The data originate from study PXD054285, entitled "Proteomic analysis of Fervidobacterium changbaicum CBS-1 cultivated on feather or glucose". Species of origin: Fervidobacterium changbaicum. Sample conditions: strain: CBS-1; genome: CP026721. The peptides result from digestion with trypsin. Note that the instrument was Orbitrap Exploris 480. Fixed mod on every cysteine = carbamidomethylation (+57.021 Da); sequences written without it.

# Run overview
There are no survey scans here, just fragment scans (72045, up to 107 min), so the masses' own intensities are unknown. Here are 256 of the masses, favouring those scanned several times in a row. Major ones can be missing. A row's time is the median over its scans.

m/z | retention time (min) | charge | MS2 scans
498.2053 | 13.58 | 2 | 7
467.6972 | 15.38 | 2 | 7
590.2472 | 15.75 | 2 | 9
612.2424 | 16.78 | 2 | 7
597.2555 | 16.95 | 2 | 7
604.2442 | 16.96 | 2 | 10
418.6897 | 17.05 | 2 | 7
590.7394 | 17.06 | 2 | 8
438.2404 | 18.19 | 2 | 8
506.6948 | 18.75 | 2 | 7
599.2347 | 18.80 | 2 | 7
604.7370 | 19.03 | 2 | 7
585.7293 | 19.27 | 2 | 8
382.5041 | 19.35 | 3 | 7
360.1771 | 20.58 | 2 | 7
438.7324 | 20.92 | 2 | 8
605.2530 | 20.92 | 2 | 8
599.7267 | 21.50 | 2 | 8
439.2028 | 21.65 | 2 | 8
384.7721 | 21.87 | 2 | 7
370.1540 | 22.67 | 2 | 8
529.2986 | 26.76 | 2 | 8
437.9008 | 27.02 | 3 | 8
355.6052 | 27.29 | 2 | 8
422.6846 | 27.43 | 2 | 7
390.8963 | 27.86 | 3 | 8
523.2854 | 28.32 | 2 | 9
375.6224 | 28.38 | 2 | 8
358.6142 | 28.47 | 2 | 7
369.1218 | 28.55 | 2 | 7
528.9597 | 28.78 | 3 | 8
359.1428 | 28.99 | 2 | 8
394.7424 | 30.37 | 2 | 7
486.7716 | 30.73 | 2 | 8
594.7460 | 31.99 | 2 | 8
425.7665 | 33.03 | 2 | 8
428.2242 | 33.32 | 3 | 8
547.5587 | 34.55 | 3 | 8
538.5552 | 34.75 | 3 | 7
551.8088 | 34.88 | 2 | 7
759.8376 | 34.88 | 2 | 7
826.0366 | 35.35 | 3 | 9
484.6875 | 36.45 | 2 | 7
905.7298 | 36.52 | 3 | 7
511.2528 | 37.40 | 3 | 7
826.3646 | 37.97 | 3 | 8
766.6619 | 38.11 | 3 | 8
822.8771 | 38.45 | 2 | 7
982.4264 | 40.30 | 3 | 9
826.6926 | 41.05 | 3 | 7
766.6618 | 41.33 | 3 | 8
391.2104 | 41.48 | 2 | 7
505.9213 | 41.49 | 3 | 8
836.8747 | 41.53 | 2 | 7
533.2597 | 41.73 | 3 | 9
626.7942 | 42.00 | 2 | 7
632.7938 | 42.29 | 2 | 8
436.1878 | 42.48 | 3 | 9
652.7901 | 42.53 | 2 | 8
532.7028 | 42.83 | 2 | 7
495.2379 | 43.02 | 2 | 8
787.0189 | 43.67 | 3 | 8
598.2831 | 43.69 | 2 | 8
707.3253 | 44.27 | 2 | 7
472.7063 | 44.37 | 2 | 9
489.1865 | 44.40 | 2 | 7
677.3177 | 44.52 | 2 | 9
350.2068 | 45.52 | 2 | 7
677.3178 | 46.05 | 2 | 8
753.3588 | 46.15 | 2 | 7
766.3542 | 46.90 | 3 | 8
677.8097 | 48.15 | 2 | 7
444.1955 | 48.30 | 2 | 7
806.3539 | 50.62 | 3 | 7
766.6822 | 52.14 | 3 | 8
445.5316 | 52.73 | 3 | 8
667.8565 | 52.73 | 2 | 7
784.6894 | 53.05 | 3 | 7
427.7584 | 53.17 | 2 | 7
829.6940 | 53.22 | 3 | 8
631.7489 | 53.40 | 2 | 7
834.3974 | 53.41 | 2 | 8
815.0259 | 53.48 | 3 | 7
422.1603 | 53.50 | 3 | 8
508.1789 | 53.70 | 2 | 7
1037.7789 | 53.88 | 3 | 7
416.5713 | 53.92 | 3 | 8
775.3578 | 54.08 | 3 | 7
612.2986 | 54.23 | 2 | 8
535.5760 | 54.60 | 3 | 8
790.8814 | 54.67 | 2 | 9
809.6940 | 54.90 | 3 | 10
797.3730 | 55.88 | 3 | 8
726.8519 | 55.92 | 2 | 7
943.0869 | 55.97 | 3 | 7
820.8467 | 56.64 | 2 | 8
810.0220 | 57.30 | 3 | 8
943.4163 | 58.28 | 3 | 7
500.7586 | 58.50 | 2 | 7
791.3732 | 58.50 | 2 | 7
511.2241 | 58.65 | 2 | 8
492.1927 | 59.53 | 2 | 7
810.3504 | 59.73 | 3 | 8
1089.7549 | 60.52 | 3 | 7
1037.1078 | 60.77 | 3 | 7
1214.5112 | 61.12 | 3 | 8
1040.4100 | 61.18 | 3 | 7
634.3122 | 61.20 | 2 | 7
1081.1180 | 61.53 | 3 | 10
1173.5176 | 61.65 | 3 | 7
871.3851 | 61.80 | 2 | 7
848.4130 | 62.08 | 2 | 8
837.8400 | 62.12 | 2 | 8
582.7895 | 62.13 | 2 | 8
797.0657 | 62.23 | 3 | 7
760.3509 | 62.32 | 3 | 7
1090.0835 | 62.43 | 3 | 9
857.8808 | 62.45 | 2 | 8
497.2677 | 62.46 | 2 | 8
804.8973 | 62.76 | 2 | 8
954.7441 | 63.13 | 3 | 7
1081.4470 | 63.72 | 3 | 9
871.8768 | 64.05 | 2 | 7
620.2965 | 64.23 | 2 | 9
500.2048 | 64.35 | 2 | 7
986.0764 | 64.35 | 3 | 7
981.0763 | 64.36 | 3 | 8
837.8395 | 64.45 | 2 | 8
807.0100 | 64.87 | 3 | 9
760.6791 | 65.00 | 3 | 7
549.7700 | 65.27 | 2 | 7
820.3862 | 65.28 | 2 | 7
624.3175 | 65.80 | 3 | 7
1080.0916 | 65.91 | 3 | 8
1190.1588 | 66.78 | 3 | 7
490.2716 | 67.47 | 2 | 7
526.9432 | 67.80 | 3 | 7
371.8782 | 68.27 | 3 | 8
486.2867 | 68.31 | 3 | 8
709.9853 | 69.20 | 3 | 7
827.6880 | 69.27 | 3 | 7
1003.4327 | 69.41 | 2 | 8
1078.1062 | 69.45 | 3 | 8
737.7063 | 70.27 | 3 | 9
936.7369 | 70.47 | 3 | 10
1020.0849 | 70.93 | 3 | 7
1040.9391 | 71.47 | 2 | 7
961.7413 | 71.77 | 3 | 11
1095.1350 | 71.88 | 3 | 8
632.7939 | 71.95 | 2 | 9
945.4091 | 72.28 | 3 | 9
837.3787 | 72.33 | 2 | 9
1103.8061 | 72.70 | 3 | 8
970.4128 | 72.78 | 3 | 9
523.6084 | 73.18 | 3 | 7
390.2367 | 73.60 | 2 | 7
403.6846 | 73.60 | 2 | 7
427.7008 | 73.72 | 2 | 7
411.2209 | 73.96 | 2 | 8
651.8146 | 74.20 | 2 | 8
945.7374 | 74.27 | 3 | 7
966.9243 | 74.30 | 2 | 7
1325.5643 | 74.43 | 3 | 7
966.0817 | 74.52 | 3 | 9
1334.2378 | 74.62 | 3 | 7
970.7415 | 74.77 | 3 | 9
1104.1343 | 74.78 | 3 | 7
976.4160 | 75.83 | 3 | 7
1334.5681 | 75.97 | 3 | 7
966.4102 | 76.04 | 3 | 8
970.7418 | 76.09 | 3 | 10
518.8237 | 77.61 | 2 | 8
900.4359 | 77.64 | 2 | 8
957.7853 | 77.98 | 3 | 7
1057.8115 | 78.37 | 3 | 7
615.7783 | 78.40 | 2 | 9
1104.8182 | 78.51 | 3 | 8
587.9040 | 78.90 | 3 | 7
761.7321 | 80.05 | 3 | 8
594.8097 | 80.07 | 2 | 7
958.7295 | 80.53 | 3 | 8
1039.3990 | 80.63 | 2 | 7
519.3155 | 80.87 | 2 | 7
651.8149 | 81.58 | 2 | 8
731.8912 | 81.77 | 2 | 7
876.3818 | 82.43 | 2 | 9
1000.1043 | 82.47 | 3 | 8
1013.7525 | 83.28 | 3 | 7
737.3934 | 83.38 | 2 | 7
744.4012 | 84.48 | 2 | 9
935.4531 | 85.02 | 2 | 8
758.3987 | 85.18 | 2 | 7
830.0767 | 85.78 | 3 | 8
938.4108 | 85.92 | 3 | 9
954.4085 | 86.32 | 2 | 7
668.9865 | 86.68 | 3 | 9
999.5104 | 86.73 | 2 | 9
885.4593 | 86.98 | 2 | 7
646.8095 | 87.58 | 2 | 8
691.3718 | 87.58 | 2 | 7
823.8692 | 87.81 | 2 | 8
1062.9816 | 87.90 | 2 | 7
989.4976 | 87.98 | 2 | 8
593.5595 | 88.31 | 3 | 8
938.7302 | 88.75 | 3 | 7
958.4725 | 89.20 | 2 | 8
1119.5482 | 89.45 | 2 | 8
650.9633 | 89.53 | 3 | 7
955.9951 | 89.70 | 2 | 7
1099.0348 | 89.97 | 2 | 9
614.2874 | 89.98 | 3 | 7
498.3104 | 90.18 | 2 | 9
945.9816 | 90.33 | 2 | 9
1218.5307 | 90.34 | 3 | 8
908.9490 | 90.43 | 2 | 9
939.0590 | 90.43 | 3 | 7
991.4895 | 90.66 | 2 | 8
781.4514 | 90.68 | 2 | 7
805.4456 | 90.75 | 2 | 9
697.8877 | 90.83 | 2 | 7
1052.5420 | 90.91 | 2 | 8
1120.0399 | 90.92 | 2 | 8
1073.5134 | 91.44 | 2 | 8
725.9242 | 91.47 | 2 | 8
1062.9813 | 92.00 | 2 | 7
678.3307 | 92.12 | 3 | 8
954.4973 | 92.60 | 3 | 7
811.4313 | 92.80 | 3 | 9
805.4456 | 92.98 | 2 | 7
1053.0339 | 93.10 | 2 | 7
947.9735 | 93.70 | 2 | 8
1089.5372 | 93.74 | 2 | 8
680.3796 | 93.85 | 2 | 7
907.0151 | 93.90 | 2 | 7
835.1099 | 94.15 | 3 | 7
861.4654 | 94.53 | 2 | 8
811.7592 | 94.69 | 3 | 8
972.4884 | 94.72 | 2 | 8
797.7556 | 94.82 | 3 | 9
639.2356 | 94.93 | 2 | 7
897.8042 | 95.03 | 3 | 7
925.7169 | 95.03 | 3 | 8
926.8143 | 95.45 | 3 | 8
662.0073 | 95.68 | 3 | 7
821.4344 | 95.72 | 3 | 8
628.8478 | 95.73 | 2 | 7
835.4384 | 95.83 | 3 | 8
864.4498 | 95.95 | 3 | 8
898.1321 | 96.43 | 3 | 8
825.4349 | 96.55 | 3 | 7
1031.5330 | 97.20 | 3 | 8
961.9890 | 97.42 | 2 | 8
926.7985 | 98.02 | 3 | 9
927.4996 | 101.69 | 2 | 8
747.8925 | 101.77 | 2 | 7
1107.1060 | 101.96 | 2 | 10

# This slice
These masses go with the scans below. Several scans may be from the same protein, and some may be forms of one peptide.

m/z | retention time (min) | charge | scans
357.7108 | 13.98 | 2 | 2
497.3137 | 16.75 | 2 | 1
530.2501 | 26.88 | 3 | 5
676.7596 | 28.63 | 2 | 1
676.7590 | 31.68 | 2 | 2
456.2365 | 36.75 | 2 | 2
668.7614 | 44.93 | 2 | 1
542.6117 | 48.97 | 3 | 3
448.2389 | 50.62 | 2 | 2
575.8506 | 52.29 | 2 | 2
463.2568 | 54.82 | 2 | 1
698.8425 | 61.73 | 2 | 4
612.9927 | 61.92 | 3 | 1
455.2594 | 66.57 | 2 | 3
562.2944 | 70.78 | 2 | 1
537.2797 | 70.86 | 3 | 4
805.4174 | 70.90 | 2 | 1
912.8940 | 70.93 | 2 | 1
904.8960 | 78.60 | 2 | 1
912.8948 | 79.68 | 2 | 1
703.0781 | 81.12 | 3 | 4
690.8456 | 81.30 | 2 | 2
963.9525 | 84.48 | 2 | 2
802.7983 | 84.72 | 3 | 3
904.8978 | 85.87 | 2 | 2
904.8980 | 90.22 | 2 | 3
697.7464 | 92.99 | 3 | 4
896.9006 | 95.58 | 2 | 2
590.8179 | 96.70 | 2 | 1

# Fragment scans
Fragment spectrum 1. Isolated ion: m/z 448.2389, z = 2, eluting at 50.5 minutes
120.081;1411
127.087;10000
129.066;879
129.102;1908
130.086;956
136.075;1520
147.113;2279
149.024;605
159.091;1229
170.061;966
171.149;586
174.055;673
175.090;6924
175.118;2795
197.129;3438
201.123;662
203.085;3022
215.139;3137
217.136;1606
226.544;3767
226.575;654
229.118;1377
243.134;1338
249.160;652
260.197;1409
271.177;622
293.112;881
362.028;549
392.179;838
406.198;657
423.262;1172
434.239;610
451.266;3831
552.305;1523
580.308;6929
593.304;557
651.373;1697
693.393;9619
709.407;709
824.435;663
Fragment ions: y1 = 175.118, y3 = 451.266, y4 = 580.308, y5 = 693.393, y6 = 824.435, b2 = 203.085, y2-NH3 = 271.177, y3-NH3 = 434.239, a2 = 175.090, internal IE-CO = 215.139, internal IE = 243.134, internal EY = 293.112, internal IEY = 406.198, imm Y = 136.075
First choice: AMIEYIR, very high, 99%
Source protein: L-lysine 2,3-aminomutase (ablA, A0ABX5QU99)

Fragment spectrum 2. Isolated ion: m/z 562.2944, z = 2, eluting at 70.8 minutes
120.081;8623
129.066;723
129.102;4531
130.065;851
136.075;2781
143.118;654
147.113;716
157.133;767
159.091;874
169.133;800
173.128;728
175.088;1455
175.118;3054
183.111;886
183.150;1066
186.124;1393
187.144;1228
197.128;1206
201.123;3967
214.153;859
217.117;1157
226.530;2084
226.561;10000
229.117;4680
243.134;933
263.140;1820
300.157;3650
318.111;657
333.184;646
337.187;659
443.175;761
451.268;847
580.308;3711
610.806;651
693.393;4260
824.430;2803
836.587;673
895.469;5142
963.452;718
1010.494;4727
Compared with scan 1, the neutral mass is about 228.11 Da heavier. Shared peaks include that scan's y1, y3, y4, y5 and y6.
Fragment ions: y1 = 175.118, y3 = 451.268, y4 = 580.308, y5 = 693.393, y6 = 824.430, y7 = 895.469, y8 = 1010.494, b2 = 229.117, b3 = 300.157, a2 = 201.123, internal IE = 243.134, internal DAM = 318.111, imm Y = 136.075
First choice: IDAMIEYIR, very high, 99%
Source protein: L-lysine 2,3-aminomutase (ablA, A0ABX5QU99)

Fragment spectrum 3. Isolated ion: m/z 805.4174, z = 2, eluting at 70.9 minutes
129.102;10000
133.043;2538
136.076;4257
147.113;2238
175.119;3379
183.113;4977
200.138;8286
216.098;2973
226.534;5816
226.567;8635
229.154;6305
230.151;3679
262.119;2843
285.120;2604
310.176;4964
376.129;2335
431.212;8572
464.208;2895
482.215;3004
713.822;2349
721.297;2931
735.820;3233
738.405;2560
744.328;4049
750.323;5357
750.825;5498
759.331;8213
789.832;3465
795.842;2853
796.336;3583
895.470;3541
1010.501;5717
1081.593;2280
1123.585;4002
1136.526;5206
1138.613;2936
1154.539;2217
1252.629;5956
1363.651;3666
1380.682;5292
Relative to scan 2, this peptide measures about 486.25 Da heavier. Recurring here: that scan's y1, y7 and y8.
Fragment ions: y1 = 175.119, y7 = 895.470, y8 = 1010.501, y9 = 1123.585, y10 = 1252.629, y11 = 1380.682, b2 = 230.151, y11-NH3 = 1363.651, imm Y = 136.076
First choice: TKQEIDAMIEYIR, very high, 99%
Source protein: L-lysine 2,3-aminomutase (ablA, A0ABX5QU99)

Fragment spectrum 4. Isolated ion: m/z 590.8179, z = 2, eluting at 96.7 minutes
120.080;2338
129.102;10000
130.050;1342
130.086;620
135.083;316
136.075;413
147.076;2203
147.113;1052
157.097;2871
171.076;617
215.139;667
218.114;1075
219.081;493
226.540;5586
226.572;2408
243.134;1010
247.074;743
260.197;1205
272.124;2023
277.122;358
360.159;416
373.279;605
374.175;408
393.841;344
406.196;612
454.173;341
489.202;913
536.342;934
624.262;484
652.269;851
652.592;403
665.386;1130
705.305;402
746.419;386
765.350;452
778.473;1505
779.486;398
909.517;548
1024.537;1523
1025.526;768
Fragment ions: y1 = 147.113, y2 = 260.197, y3 = 373.279, y4 = 536.342, y5 = 665.386, y6 = 778.473, y7 = 909.517, y8 = 1024.537, b2 = 157.097, b3 = 272.124, y1-NH3 = 130.086, a2 = 129.102, internal LE-CO = 215.139, internal DM-CO = 219.081, internal LE = 243.134, internal DM = 247.074, internal DML = 360.159, internal MLE = 374.175, internal LEY = 406.196, internal DMLE = 489.202, imm Y = 136.075
First choice: GVDMLEYILK, very high, 99%
Source protein: L-lysine 2,3-aminomutase (ablA, A0ABX5QU99)

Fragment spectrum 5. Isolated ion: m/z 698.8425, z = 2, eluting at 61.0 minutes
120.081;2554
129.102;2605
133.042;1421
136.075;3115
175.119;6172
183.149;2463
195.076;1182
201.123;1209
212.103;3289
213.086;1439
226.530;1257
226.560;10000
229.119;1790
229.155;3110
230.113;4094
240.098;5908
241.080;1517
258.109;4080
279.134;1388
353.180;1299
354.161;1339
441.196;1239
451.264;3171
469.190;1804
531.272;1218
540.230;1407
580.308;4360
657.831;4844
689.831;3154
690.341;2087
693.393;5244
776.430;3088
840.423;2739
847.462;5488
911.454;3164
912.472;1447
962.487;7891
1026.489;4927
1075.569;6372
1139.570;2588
Relative to scan 2, the neutral mass is about 273.10 Da heavier. The peaks in common include that scan's y1, y3, y4 and y5.
Fragment ions: y1 = 175.119, y3 = 451.264, y4 = 580.308, y5 = 693.393, y6 = 840.423, y7 = 911.454, y8 = 1026.489, y9 = 1139.570, b2 = 258.109, y6-CH4SO = 776.430, y7-CH4SO = 847.462, y8-CH4SO = 962.487, y9-CH4SO = 1075.569, b2-H2O = 240.098, b2-NH3 = 241.080, b3-H2O = 353.180, b3-NH3 = 354.161, b4-NH3 = 469.190, b5-NH3 = 540.230, a2 = 230.113, prec-H2O++ = 689.831, internal ID-CO = 201.123, internal ID = 229.119, imm Y = 136.075
First choice: QEIDAM(ox)IEYIR, very high, 99%
Source protein: L-lysine 2,3-aminomutase (ablA, A0ABX5QU99)

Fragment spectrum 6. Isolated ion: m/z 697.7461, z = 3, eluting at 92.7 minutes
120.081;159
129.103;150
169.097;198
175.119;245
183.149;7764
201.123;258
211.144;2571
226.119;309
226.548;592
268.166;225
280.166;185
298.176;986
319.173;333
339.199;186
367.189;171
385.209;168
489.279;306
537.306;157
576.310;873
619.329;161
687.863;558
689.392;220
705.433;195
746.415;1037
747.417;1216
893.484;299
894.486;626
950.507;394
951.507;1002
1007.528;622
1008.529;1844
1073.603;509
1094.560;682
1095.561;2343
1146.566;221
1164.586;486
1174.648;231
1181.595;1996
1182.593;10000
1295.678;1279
Fragment ions: y9 = 1073.603, y9++ = 537.306, y10 = 1174.648, b2 = 169.097, b3 = 268.166, b7 = 705.433, y1-H2O = 129.103
First choice: APVVLPQIVTPELTNMLKK, high, 90%
Source protein: L-lysine 2,3-aminomutase (ablA, A0ABX5QU99)

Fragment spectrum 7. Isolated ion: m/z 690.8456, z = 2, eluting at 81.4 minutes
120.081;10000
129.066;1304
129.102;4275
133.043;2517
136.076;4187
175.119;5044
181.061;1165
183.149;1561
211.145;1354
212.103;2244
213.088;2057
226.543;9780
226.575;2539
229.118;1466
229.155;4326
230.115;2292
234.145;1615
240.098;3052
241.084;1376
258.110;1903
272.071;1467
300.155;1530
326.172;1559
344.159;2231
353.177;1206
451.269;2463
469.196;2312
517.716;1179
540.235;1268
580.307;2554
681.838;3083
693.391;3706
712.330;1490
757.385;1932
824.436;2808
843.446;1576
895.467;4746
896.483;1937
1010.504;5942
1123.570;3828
Compared with scan 5, this peptide measures about 15.99 Da lighter. The peaks in common include scan 5's b2, y1, y3, y4 and y5. Shifted by that mass: that scan's y6 to 824.436, y7 to 895.467, y8 to 1010.504, y9 to 1123.570.
Fragment ions: y1 = 175.119, y3 = 451.269, y4 = 580.307, y5 = 693.391, y6 = 824.436, y7 = 895.467, y8 = 1010.504, y9 = 1123.570, b2 = 258.110, b2-H2O = 240.098, b2-NH3 = 241.084, b3-H2O = 353.177, b4-NH3 = 469.196, b5-NH3 = 540.235, a2 = 230.115, prec-H2O++ = 681.838, internal ID = 229.118, internal IDA = 300.155, imm Y = 136.076
First choice: QEIDAMIEYIR, very high, 99%
Source protein: L-lysine 2,3-aminomutase (ablA, A0ABX5QU99)

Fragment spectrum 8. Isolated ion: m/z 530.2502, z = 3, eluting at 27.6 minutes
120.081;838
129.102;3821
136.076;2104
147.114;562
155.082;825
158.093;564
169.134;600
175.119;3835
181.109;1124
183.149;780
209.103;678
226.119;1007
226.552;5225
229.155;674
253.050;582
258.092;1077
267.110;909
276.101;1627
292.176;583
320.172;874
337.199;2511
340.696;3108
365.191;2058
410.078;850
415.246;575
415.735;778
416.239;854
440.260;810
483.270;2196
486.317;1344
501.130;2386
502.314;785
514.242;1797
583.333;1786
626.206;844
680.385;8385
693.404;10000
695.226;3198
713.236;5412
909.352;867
Fragment ions: y1 = 175.119, y5 = 583.333, y6 = 680.385, y6++ = 340.696, b2 = 267.110, b5 = 626.206, b6 = 713.236, b8 = 909.352, y1-NH3 = 158.093, b6-H2O = 695.226
First choice: HEDEDSPVPGLTHR, high, 90%
Source protein: L-lysine 2,3-aminomutase (ablA, A0ABX5QU99)

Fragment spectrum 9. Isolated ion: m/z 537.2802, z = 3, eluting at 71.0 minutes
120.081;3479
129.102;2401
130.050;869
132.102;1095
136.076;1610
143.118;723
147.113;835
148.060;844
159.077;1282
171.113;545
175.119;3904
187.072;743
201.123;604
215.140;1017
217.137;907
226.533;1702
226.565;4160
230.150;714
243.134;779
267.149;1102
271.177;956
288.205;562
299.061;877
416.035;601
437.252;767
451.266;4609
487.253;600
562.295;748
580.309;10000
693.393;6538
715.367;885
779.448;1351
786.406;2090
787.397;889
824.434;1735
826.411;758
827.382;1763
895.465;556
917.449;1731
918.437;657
Same neutral mass as scan 3, in a different charge state and at about the same time. The peaks in common include that scan's b2, y1 and y7.
Fragment ions: y1 = 175.119, y2 = 288.205, y3 = 451.266, y4 = 580.309, y5 = 693.393, y6 = 824.434, y7 = 895.465, y9++ = 562.295, b2 = 230.150, b4 = 487.253, b6 = 715.367, b7 = 786.406, b8 = 917.449, y2-NH3 = 271.177, internal DA-CO = 159.077, internal DA = 187.072, internal EI-CO = 215.140, internal EI = 243.134, imm Y = 136.076
First choice: TKQEIDAMIEYIR, very high, 98%
Source protein: L-lysine 2,3-aminomutase (ablA, A0ABX5QU99)

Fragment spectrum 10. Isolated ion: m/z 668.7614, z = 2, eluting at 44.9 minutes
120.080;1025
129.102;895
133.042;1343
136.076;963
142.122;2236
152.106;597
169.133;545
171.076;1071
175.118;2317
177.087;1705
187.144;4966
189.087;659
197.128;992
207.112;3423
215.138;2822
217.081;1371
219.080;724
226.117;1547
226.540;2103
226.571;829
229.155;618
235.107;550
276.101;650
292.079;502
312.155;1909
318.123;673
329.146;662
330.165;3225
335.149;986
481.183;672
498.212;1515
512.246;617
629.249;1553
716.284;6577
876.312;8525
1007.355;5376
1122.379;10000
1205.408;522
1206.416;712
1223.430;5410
Fragment ions: y1 = 175.118, y2 = 335.149, y3 = 498.212, y4 = 629.249, y5 = 716.284, y6 = 876.312, y7 = 1007.355, y8 = 1122.379, y9 = 1223.430, b2 = 215.138, b3 = 330.165, y2-NH3 = 318.123, y3-NH3 = 481.183, y9-H2O = 1205.408, b2-H2O = 197.128, b3-H2O = 312.155, a2 = 187.144, internal TD-CO = 189.087, internal TD = 217.081, internal SM = 219.080, internal MC = 292.079, imm C(cam) = 133.042, imm Y = 136.076, y9-H2O iso1 = 1206.416
First choice: ITDMCSMYCR, very high, 99%
Source protein: L-lysine 2,3-aminomutase (ablA, A0ABX5QU99)

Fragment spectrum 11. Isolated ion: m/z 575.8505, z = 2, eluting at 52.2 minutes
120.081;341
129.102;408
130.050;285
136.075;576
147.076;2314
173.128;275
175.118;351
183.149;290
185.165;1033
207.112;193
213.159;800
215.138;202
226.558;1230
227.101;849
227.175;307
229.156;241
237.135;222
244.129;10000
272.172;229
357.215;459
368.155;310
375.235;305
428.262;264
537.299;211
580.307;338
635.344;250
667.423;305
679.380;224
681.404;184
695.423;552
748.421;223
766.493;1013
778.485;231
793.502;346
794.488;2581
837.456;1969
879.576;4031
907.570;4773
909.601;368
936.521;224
Fragment ions: y1 = 147.076, y2 = 244.129, y3 = 357.215, b4 = 428.262, b7 = 695.423, b8 = 794.488, b9 = 907.570, y1-NH3 = 130.050, y2-NH3 = 227.101, a7 = 667.423, a8 = 766.493, a9 = 879.576, internal VL-CO = 185.165, internal VL = 213.159
First choice: IGTRAPVVLPQ, very high, 99%
Source protein: L-lysine 2,3-aminomutase (ablA, A0ABX5QU99)

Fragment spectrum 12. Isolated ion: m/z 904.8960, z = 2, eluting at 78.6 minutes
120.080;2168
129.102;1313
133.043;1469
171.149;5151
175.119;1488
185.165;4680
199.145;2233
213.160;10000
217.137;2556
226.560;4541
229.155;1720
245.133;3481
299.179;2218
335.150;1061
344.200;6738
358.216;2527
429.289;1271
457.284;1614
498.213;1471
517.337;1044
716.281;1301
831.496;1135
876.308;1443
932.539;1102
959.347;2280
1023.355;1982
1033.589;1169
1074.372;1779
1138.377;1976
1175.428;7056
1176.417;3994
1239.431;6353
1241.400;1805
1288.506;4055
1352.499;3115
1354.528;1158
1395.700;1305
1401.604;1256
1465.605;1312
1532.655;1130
Relative to scan 10, the neutral mass is about 472.27 Da heavier. Shared peaks include that scan's y1, y2, y3, y5 and y6.
Fragment ions: y1 = 175.119, y2 = 335.150, y3 = 498.213, y5 = 716.281, y6 = 876.308, y7 = 1023.355, y8 = 1138.377, y9 = 1239.431, y10 = 1352.499, y11 = 1465.605, b2 = 213.160, b3 = 344.200, b4 = 457.284, y7-CH4SO = 959.347, y9-CH4SO = 1175.428, y10-CH4SO = 1288.506, y11-CH4SO = 1401.604, a2 = 185.165, a4 = 429.289, internal LM-CO = 217.137, internal LM = 245.133, internal LML = 358.216, imm C(cam) = 133.043
First choice: VLMLITDM(ox)CSMYCR, very high, 99%
Source protein: L-lysine 2,3-aminomutase (ablA, A0ABX5QU99)

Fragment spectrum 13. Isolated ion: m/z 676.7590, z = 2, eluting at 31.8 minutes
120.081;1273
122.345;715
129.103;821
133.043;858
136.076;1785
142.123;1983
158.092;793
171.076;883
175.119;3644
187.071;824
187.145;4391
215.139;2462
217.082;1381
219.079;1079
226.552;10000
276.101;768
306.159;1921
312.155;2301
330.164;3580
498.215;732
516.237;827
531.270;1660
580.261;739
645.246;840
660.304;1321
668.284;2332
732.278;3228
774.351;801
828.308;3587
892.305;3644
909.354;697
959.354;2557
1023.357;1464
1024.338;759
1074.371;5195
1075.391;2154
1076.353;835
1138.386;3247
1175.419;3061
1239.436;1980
Against scan 10, the neutral mass is about 16.00 Da heavier. The peaks in common include scan 10's b2, b3, y1 and y3. Shifted by that mass: scan 10's y4 to 645.246, y5 to 732.278, y6 to 892.305, y7 to 1023.357, y8 to 1138.386.
Fragment ions: y1 = 175.119, y3 = 498.215, y4 = 645.246, y5 = 732.278, y6 = 892.305, y7 = 1023.357, y8 = 1138.386, y9 = 1239.436, b2 = 215.139, b3 = 330.164, y1-NH3 = 158.092, y5-CH4SO = 668.284, y6-CH4SO = 828.308, y7-CH4SO = 959.354, b3-H2O = 312.155, a2 = 187.145, internal TD = 217.082, imm C(cam) = 133.043, imm Y = 136.076
First choice: ITDMCSM(ox)YCR, very high, 99%
Source protein: L-lysine 2,3-aminomutase (ablA, A0ABX5QU99)

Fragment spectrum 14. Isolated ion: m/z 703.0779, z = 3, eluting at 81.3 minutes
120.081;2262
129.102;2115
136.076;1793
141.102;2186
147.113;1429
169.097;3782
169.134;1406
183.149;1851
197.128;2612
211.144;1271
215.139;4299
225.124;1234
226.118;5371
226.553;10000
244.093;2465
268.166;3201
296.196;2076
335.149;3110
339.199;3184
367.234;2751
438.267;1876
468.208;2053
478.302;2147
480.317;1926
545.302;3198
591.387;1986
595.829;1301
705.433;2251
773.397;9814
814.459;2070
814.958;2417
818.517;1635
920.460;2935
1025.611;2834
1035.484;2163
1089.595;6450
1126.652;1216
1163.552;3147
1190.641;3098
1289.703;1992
Relative to scan 6, this peptide measures about 16.00 Da heavier. Shared peaks include that scan's b2, b3 and b7. Shifted by that mass, divided by the ion's charge: that scan's y9 to 1089.595, y9++ to 545.302, y10 to 1190.641.
Fragment ions: y1 = 147.113, y9 = 1089.595, y9++ = 545.302, y10 = 1190.641, y10++ = 595.829, y11 = 1289.703, y14++ = 814.459, b2 = 169.097, b3 = 268.166, b4 = 367.234, b5 = 480.317, b7 = 705.433, b8 = 818.517, y1-H2O = 129.102, y10-CH4SO = 1126.652, a2 = 141.102, internal PVV = 296.196, y14++ iso1 = 814.958
First choice: APVVLPQIVTPELTNM(ox)LKK, very high, 99%
Source protein: L-lysine 2,3-aminomutase (ablA, A0ABX5QU99)

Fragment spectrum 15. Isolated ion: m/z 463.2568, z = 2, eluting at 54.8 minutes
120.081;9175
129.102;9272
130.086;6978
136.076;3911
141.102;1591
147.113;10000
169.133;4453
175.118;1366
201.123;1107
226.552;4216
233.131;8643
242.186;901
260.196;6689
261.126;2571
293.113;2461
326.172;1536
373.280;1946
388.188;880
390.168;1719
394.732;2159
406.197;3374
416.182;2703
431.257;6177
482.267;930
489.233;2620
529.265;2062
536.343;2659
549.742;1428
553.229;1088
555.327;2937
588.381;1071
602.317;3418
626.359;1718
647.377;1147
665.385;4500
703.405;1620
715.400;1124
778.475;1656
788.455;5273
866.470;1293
Relative to scan 4, the neutral mass is about 255.12 Da lighter. Recurring here: scan 4's y1, y2, y3, y4, y5 and y6.
Fragment ions: y1 = 147.113, y2 = 260.196, y3 = 373.280, y4 = 536.343, y5 = 665.385, y6 = 778.475, b2 = 261.126, b3 = 390.168, b4 = 553.229, y1-H2O = 129.102, y1-NH3 = 130.086, y2-H2O = 242.186, y5-H2O = 647.377, b3-CH4SO = 326.172, b4-CH4SO = 489.233, b5-CH4SO = 602.317, b6-CH4SO = 715.400, a2 = 233.131, prec-CH4SO++ = 431.257, internal EY = 293.113, internal LEY-H2O = 388.188, internal LEY = 406.197, imm Y = 136.076
First choice: M(ox)LEYILK, very high, 99%
Source protein: L-lysine 2,3-aminomutase (ablA, A0ABX5QU99)

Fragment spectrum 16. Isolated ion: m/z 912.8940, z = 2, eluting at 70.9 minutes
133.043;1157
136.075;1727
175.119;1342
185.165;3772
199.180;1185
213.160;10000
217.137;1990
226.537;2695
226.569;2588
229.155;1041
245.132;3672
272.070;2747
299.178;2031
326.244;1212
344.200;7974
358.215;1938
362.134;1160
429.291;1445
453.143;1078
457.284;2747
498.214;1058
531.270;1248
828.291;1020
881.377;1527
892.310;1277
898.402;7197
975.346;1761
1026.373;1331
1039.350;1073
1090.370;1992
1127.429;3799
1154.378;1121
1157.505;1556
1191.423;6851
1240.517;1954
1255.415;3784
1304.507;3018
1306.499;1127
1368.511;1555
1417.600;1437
Against scan 12, this peptide measures about 16.00 Da heavier. Recurring here: scan 12's b2, b3, b4, y1 and y3. Shifted by that mass: scan 12's y6 to 892.310, y7 to 1039.350, y8 to 1154.378, y9 to 1255.415, y10 to 1368.511.
Fragment ions: y1 = 175.119, y3 = 498.214, y6 = 892.310, y7 = 1039.350, y8 = 1154.378, y9 = 1255.415, y10 = 1368.511, b2 = 213.160, b3 = 344.200, b4 = 457.284, y7-CH4SO = 975.346, y8-CH4SO = 1090.370, y9-CH4SO = 1191.423, y10-CH4SO = 1304.507, a2 = 185.165, a4 = 429.291, internal LML = 358.215, imm C(cam) = 133.043, imm Y = 136.075
First choice: VLMLITDM(ox)CSM(ox)YCR, very high, 99%
Source protein: L-lysine 2,3-aminomutase (ablA, A0ABX5QU99)

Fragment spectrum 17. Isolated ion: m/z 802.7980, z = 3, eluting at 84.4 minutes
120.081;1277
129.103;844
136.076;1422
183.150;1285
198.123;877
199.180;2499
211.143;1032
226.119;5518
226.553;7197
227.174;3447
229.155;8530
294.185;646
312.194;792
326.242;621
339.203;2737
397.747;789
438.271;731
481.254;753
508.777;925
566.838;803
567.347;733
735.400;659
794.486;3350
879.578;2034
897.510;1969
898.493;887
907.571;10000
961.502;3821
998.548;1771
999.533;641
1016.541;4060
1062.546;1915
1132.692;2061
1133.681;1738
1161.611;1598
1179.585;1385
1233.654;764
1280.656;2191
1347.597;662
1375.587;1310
Fragment ions: y6 = 735.400, y8 = 961.502, y8++ = 481.254, y9 = 1062.546, y10 = 1161.611, b8 = 794.486, b8++ = 397.747, b9 = 907.571, b11 = 1132.692, b11++ = 566.838, y1-H2O = 129.103, y9-CH4SO = 998.548, y16-NH3++ = 897.510, b7-H2O++ = 339.203, a9 = 879.578, internal VLPQ = 438.271
First choice: IGTRAPVVLPQIVTPELTNM(ox)LK, high, 90%
Source protein: L-lysine 2,3-aminomutase (ablA, A0ABX5QU99)

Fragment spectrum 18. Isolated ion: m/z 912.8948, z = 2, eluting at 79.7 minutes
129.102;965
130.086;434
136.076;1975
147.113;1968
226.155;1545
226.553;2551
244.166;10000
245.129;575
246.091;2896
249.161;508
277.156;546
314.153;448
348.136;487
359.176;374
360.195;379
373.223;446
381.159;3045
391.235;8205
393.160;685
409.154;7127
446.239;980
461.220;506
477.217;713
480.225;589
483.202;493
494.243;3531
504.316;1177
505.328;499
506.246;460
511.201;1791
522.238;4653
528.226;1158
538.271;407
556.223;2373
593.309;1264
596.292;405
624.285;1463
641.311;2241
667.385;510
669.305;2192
Fragment ions: b3 = 360.195, imm Y = 136.076
First choice: VLM(ox)LITDM(ox)CSMYCR, very low, 35%; else VLM(ox)LITDMCSM(ox)YCR, very low, 15%; else VLMLITDM(ox)CSM(ox)YCR, very low, 10%
Too few site-determining ions to place the modification firmly.
Source protein: L-lysine 2,3-aminomutase (ablA, A0ABX5QU99), if the peptide is right

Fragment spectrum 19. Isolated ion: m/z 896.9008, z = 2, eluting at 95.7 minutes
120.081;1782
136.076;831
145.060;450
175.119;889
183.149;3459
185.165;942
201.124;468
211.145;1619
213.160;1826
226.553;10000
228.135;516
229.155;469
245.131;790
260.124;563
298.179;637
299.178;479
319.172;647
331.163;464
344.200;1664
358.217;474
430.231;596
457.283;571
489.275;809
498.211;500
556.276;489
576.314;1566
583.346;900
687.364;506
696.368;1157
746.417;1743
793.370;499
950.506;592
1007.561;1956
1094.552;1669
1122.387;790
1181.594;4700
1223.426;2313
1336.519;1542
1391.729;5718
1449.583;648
Compared with scan 12, the neutral mass is about 15.99 Da lighter. The peaks in common include scan 12's b2, b3, b4, y1 and y3. Shifted by that mass: scan 12's y8 to 1122.387, y9 to 1223.426, y10 to 1336.519, y11 to 1449.583.
Fragment ions: y1 = 175.119, y3 = 498.211, y8 = 1122.387, y9 = 1223.426, y10 = 1336.519, y11 = 1449.583, b2 = 213.160, b3 = 344.200, b4 = 457.283, a2 = 185.165, internal LML = 358.217, imm Y = 136.076
First choice: VLMLITDMCSMYCR, very high, 99%
Source protein: L-lysine 2,3-aminomutase (ablA, A0ABX5QU99)

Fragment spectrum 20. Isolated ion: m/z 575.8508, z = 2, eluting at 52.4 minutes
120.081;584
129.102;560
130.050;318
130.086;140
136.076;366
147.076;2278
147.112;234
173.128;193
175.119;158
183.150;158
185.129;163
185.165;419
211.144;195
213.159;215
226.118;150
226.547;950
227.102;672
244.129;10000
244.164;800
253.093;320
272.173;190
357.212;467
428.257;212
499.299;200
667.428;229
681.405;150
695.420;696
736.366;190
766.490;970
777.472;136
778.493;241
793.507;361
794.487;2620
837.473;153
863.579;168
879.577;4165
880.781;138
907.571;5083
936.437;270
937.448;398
Same precursor as scan 11 and at about the same time. Recurring here: that scan's b4, b7, b8, b9, y1, y2 and y3.
Fragment ions: y1 = 147.076, y2 = 244.129, y3 = 357.212, b4 = 428.257, b5 = 499.299, b7 = 695.420, b8 = 794.487, b9 = 907.571, y1-NH3 = 130.050, y2-H2O = 226.118, y2-NH3 = 227.102, a3 = 244.164, a7 = 667.428, a8 = 766.490, a9 = 879.577, internal LP-CO = 183.150, internal VL-CO = 185.165, internal LP = 211.144, internal VL = 213.159
First choice: IGTRAPVVLPQ, very high, 99%
Source protein: L-lysine 2,3-aminomutase (ablA, A0ABX5QU99)

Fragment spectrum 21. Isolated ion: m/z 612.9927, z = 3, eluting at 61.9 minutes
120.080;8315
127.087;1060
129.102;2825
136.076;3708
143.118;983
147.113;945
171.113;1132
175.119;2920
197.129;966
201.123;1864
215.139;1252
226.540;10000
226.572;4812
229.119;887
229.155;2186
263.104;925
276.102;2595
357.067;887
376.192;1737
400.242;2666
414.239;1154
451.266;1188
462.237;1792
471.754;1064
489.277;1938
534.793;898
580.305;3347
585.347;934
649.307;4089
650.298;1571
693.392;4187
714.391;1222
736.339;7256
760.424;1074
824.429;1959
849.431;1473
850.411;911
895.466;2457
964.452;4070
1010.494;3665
Against scan 3, this peptide measures about 227.14 Da heavier. Recurring here: that scan's y1, y7 and y8.
Fragment ions: y1 = 175.119, y3 = 451.266, y4 = 580.305, y5 = 693.392, y6 = 824.429, y7 = 895.466, y8 = 1010.494, b5 = 585.347, b6 = 714.391, b7++ = 414.239, b8++ = 471.754, imm Y = 136.076
First choice: ARTKQEIDAMIEYIR, very high, 99%
Source protein: L-lysine 2,3-aminomutase (ablA, A0ABX5QU99)

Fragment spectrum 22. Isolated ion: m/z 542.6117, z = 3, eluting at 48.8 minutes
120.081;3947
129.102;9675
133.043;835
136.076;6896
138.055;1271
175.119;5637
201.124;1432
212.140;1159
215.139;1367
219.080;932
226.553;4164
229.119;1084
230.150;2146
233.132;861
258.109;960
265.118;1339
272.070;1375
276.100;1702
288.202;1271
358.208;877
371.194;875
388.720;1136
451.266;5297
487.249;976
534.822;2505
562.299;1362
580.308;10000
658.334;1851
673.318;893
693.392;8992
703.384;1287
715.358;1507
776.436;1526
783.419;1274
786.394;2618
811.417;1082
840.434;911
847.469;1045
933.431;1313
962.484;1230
Compared with scan 9, this peptide measures about 15.99 Da heavier. The peaks in common include scan 9's b4, b6, b7, y1, y2, y3, y4 and y5. Shifted by that mass: scan 9's b8 to 933.431, y6 to 840.434.
Fragment ions: y1 = 175.119, y2 = 288.202, y3 = 451.266, y4 = 580.308, y5 = 693.392, y6 = 840.434, b2 = 230.150, b3 = 358.208, b4 = 487.249, b6 = 715.358, b7 = 786.394, b8 = 933.431, y4-H2O = 562.299, y7-CH4SO = 847.469, b2-H2O = 212.140, internal ID-CO = 201.124, internal AM(ox) = 219.080, internal ID = 229.119, internal QE = 258.109, internal QEI = 371.194, imm Y = 136.076
First choice: TKQEIDAM(ox)IEYIR, very high, 99%
Source protein: L-lysine 2,3-aminomutase (ablA, A0ABX5QU99)

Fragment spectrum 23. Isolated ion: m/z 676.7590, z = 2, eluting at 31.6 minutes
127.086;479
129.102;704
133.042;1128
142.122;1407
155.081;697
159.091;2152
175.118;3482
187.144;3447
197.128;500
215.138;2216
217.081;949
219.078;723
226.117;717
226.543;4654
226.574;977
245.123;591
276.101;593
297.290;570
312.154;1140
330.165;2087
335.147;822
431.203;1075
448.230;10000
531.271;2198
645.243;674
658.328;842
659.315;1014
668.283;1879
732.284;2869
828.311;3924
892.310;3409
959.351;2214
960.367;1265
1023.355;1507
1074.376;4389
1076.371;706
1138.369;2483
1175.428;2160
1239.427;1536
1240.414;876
The same precursor as scan 13 and at about the same time. Shared peaks include scan 13's b3, y1, y4, y5, y6, y7, y8 and y9.
Fragment ions: y1 = 175.118, y2 = 335.147, y4 = 645.243, y5 = 732.284, y6 = 892.310, y7 = 1023.355, y8 = 1138.369, y9 = 1239.427, b2 = 215.138, b3 = 330.165, y5-CH4SO = 668.283, y6-CH4SO = 828.311, y7-CH4SO = 959.351, y8-CH4SO = 1074.376, y9-CH4SO = 1175.428, b2-H2O = 197.128, b3-H2O = 312.154, a2 = 187.144, imm C(cam) = 133.042
First choice: ITDMCSM(ox)YCR, very high, 99%
Source protein: L-lysine 2,3-aminomutase (ablA, A0ABX5QU99)

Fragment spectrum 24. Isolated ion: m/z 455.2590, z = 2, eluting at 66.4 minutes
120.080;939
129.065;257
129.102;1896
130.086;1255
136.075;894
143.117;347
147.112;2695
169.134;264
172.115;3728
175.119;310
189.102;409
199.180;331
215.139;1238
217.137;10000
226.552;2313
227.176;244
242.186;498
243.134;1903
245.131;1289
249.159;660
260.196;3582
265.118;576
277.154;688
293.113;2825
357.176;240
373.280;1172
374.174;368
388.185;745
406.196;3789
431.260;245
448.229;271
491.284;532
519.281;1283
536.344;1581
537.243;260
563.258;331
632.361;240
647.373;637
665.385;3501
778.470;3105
Against scan 15, the neutral mass is about 16.00 Da lighter. Recurring here: that scan's y1, y2, y3, y4, y5 and y6. Shifted by that mass: that scan's b2 to 245.131, b3 to 374.174.
Fragment ions: y1 = 147.112, y2 = 260.196, y3 = 373.280, y4 = 536.344, y5 = 665.385, y6 = 778.470, b2 = 245.131, b3 = 374.174, y1-H2O = 129.102, y1-NH3 = 130.086, y2-H2O = 242.186, y5-H2O = 647.373, a2 = 217.137, internal IL-CO = 199.180, internal LE-CO = 215.139, internal IL = 227.176, internal LE = 243.134, internal YI-CO = 249.159, internal EY-CO = 265.118, internal YI = 277.154, internal EY = 293.113, internal LEY-H2O = 388.185, internal LEY = 406.196, internal LEYI = 519.281, imm Y = 136.075
First choice: MLEYILK, very high, 99%
Source protein: L-lysine 2,3-aminomutase (ablA, A0ABX5QU99)

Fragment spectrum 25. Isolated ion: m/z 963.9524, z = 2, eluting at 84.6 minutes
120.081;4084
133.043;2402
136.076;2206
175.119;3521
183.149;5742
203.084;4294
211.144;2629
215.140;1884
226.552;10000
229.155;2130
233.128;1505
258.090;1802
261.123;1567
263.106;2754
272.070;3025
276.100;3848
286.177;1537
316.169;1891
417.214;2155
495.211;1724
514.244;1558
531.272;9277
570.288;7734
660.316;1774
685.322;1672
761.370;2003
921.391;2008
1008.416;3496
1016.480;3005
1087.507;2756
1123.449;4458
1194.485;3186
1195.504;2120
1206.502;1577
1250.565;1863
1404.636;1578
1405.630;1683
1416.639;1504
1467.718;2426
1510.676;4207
Fragment ions: y5 = 570.288, y6 = 685.322, y9 = 1016.480, y10 = 1087.507, y11 = 1250.565, y13 = 1510.676, b2 = 203.084, b3 = 316.169, b4 = 417.214, internal AIT = 286.177, imm Y = 136.076
First choice: MAITPYYASLMDPDNPK, low, 55%; else MAITPYYASLMDPNDPK, low, 45%
More than one sequence is compatible with the scan.
Source protein: L-lysine 2,3-aminomutase (ablA, A0ABX5QU99), if the peptide is right

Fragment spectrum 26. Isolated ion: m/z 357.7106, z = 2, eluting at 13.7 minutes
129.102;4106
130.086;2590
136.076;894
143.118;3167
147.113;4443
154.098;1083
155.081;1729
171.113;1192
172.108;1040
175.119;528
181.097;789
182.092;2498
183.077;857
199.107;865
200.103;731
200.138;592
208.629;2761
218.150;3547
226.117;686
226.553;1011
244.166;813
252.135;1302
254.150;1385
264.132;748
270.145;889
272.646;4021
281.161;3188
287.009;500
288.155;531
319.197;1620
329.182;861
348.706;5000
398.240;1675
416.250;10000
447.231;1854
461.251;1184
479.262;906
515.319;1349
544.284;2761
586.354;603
Fragment ions: y1 = 147.113, y2 = 218.150, y3 = 319.197, y4 = 416.250, y4++ = 208.629, y5 = 515.319, y6 = 586.354, b2 = 200.103, y1-H2O = 129.102, y1-NH3 = 130.086, y2-H2O = 200.138, y4-H2O = 398.240, b2-H2O = 182.092, b2-NH3 = 183.077, b3-H2O = 281.161, b5-H2O = 479.262, a2 = 172.108, prec-H2O++ = 348.706, internal AV-CO = 143.118, internal AV = 171.113, internal PT-H2O = 181.097, internal PT = 199.107, internal PTA-H2O = 252.135, internal PTA = 270.145
First choice: QAVPTAK, very high, 99%
Source protein: L-lysine 2,3-aminomutase (ablA, A0ABX5QU99)

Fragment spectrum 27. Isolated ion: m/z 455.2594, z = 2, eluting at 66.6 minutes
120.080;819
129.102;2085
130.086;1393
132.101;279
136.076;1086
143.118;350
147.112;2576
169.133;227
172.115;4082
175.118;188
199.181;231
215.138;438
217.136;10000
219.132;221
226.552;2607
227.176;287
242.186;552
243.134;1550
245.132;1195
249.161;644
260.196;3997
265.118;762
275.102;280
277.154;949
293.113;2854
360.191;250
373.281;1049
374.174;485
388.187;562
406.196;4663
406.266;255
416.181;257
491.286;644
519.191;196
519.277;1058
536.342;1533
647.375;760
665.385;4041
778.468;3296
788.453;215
Same precursor as scan 24 and at about the same time. The peaks in common include that scan's b2, b3, y1, y2, y3, y4, y5 and y6.
Fragment ions: y1 = 147.112, y2 = 260.196, y3 = 373.281, y4 = 536.342, y5 = 665.385, y6 = 778.468, b2 = 245.132, b3 = 374.174, y1-H2O = 129.102, y1-NH3 = 130.086, y2-H2O = 242.186, y5-H2O = 647.375, a2 = 217.136, internal IL-CO = 199.181, internal LE-CO = 215.138, internal IL = 227.176, internal LE = 243.134, internal YI-CO = 249.161, internal EY-CO = 265.118, internal EY-H2O = 275.102, internal YI = 277.154, internal EY = 293.113, internal LEY-H2O = 388.187, internal LEY = 406.196, internal LEYI = 519.277, imm Y = 136.076
First choice: MLEYILK, very high, 99%
Source protein: L-lysine 2,3-aminomutase (ablA, A0ABX5QU99)

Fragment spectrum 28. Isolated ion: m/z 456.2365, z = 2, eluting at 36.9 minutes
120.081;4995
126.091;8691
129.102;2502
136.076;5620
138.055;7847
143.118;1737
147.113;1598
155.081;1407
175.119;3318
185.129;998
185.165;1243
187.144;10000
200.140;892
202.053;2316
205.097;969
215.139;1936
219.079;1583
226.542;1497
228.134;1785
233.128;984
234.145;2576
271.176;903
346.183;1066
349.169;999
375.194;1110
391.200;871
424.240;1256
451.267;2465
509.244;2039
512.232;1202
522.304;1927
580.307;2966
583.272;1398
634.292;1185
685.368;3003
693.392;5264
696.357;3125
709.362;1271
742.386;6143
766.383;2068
Relative to scan 1, this peptide measures about 16.00 Da heavier. Shared peaks include scan 1's y1, y3, y4 and y5. Moved by the same mass: scan 1's b2 to 219.079.
Fragment ions: y1 = 175.119, y3 = 451.267, y4 = 580.307, y5 = 693.392, b2 = 219.079, y2-NH3 = 271.176, b2-CH4SO = 155.081, prec-CH4SO++ = 424.240, imm Y = 136.076
First choice: AM(ox)IEYIR, very high, 99%
Source protein: L-lysine 2,3-aminomutase (ablA, A0ABX5QU99)

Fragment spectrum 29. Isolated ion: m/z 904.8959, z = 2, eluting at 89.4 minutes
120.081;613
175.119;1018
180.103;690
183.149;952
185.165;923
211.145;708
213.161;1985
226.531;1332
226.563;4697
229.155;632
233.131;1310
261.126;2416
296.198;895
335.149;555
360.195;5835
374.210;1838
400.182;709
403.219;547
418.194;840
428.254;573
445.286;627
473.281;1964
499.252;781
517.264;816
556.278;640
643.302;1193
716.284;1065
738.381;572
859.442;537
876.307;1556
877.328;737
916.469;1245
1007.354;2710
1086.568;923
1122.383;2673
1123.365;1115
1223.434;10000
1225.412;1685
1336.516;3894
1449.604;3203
The same precursor as scan 12, but 11 min later. A modification may sit on another residue here, which would move the fragments between the two sites. Shared peaks include that scan's b2, y1, y2, y5 and y6.
Fragment ions: y1 = 175.119, y2 = 335.149, y5 = 716.284, y6 = 876.307, y7 = 1007.354, y8 = 1122.383, y9 = 1223.434, y10 = 1336.516, y11 = 1449.604, b2 = 213.161, b3 = 360.195, b4 = 473.281, b3-CH4SO = 296.198, a2 = 185.165, a4 = 445.286, internal LM(ox)-CO = 233.131, internal LM(ox) = 261.126, internal LM(ox)L = 374.210
First choice: VLM(ox)LITDMCSMYCR, very high, 99%
Source protein: L-lysine 2,3-aminomutase (ablA, A0ABX5QU99)

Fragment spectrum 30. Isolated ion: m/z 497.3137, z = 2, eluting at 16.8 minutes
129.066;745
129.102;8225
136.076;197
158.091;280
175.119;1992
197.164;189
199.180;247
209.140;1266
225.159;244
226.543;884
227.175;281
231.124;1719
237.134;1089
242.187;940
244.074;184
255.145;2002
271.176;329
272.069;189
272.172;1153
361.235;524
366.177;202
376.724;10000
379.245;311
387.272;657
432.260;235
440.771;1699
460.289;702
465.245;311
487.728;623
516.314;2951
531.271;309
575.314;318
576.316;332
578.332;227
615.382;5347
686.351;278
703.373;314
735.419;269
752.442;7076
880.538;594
Fragment ions: y1 = 175.119, y3 = 387.272, y4 = 516.314, y5 = 615.382, y6 = 752.442, y6++ = 376.724, y7 = 880.538, y7++ = 440.771, b2 = 242.187, b3 = 379.245, y1-NH3 = 158.091, y2-NH3 = 271.176, y6-NH3 = 735.419, y7-NH3++ = 432.260, b2-NH3 = 225.159, b3-H2O = 361.235, internal HV-CO = 209.140, internal HV = 237.134, internal HVE = 366.177, internal HVEV = 465.245
First choice: IKHVEVIR, very high, 99%
Source protein: L-lysine 2,3-aminomutase (ablA, A0ABX5QU99)

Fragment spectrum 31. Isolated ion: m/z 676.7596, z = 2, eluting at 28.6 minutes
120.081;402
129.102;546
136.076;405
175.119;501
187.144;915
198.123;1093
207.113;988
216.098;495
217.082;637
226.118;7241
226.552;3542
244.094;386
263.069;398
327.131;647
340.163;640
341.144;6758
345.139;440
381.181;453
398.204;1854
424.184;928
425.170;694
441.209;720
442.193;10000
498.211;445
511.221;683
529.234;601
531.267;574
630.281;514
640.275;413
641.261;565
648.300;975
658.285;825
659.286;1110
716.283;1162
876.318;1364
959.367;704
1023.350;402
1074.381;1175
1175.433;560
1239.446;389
Same precursor as scan 13, but 3 min earlier. A modification may sit on another residue here, which would move the fragments between the two sites. Recurring here: that scan's y1, y3, y7 and y9.
Fragment ions: y1 = 175.119, y3 = 498.211, y5 = 716.283, y6 = 876.318, y7 = 1023.350, y9 = 1239.446, y8-CH4SO = 1074.381, y9-CH4SO = 1175.433, a2 = 187.144, imm Y = 136.076
First choice: ITDM(ox)CSMYCR, high, 90%
Source protein: L-lysine 2,3-aminomutase (ablA, A0ABX5QU99)

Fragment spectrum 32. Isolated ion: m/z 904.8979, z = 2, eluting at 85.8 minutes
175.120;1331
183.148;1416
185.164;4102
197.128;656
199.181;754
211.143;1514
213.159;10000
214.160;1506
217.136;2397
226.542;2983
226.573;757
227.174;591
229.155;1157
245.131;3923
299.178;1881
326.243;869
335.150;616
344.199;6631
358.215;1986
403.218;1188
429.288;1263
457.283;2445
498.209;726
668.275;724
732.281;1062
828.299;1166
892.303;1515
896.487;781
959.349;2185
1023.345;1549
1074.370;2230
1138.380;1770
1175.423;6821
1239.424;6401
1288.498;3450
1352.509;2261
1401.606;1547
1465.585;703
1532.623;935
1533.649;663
The same precursor as scan 12, but 7 min later. A modification may sit on another residue here, which would move the fragments between the two sites. Shared peaks include scan 12's y1, y2, y3, y7, y8, y9, y10 and y11.
Fragment ions: y1 = 175.120, y2 = 335.150, y3 = 498.209, y5 = 732.281, y6 = 892.303, y7 = 1023.345, y8 = 1138.380, y9 = 1239.424, y10 = 1352.509, y11 = 1465.585, b2 = 213.159, b3 = 344.199, b4 = 457.283, y7-CH4SO = 959.349, y8-CH4SO = 1074.370, y9-CH4SO = 1175.423, y12-CH4SO = 1532.623, a2 = 185.164, a4 = 429.288, internal LI-CO = 199.181, internal LM-CO = 217.136, internal LI = 227.174, internal LM = 245.131, internal LML = 358.215
First choice: VLMLITDMCSM(ox)YCR, very high, 99%
Source protein: L-lysine 2,3-aminomutase (ablA, A0ABX5QU99)

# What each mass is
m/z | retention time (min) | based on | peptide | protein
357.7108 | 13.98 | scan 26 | QAVPTAK | ablA
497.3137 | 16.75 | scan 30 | IKHVEVIR | ablA
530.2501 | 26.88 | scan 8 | HEDEDSPVPGLTHR | ablA
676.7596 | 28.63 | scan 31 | ITDM(ox)CSMYCR | ablA
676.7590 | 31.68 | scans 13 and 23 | ITDMCSM(ox)YCR | ablA
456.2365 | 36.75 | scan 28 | AM(ox)IEYIR | ablA
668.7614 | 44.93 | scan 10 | ITDMCSMYCR | ablA
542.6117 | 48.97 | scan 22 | TKQEIDAM(ox)IEYIR | ablA
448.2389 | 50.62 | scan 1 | AMIEYIR | ablA
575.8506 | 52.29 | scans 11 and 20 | IGTRAPVVLPQ | ablA
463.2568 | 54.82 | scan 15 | M(ox)LEYILK | ablA
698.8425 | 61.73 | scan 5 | QEIDAM(ox)IEYIR | ablA
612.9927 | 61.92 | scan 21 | ARTKQEIDAMIEYIR | ablA
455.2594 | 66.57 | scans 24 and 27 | MLEYILK | ablA
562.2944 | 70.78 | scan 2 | IDAMIEYIR | ablA
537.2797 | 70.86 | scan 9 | TKQEIDAMIEYIR | ablA
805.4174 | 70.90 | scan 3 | TKQEIDAMIEYIR | ablA
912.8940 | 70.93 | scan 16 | VLMLITDM(ox)CSM(ox)YCR | ablA
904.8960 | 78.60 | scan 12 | VLMLITDM(ox)CSMYCR | ablA
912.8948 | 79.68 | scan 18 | VLM(ox)LITDM(ox)CSMYCR (only a guess) | ablA, if the peptide is right
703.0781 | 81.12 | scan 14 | APVVLPQIVTPELTNM(ox)LKK | ablA
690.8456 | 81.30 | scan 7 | QEIDAMIEYIR | ablA
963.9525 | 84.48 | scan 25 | MAITPYYASLMDPDNPK (uncertain) | ablA, if the peptide is right
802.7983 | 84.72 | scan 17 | IGTRAPVVLPQIVTPELTNM(ox)LK | ablA
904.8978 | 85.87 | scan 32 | VLMLITDMCSM(ox)YCR | ablA
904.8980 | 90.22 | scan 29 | VLM(ox)LITDMCSMYCR | ablA
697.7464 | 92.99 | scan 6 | APVVLPQIVTPELTNMLKK | ablA
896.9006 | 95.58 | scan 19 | VLMLITDMCSMYCR | ablA
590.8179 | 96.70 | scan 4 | GVDMLEYILK | ablA

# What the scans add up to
- Scans 1, 2, 3, 4, 5, 6, 7, 8, 9, 10, 11, 12, 13, 14, 15, 16, 17, 19, 20, 21, 22, 23, 24, 26, 27, 28, 29, 30, 31 and 32: 15 peptides of L-lysine 2,3-aminomutase (ablA, A0ABX5QU99). These scans cover residues 81-87, 101-114, 119-132, 146-160, 179-188 and 193-223 of its 427 residues. Scans 18 and 25 may belong here too.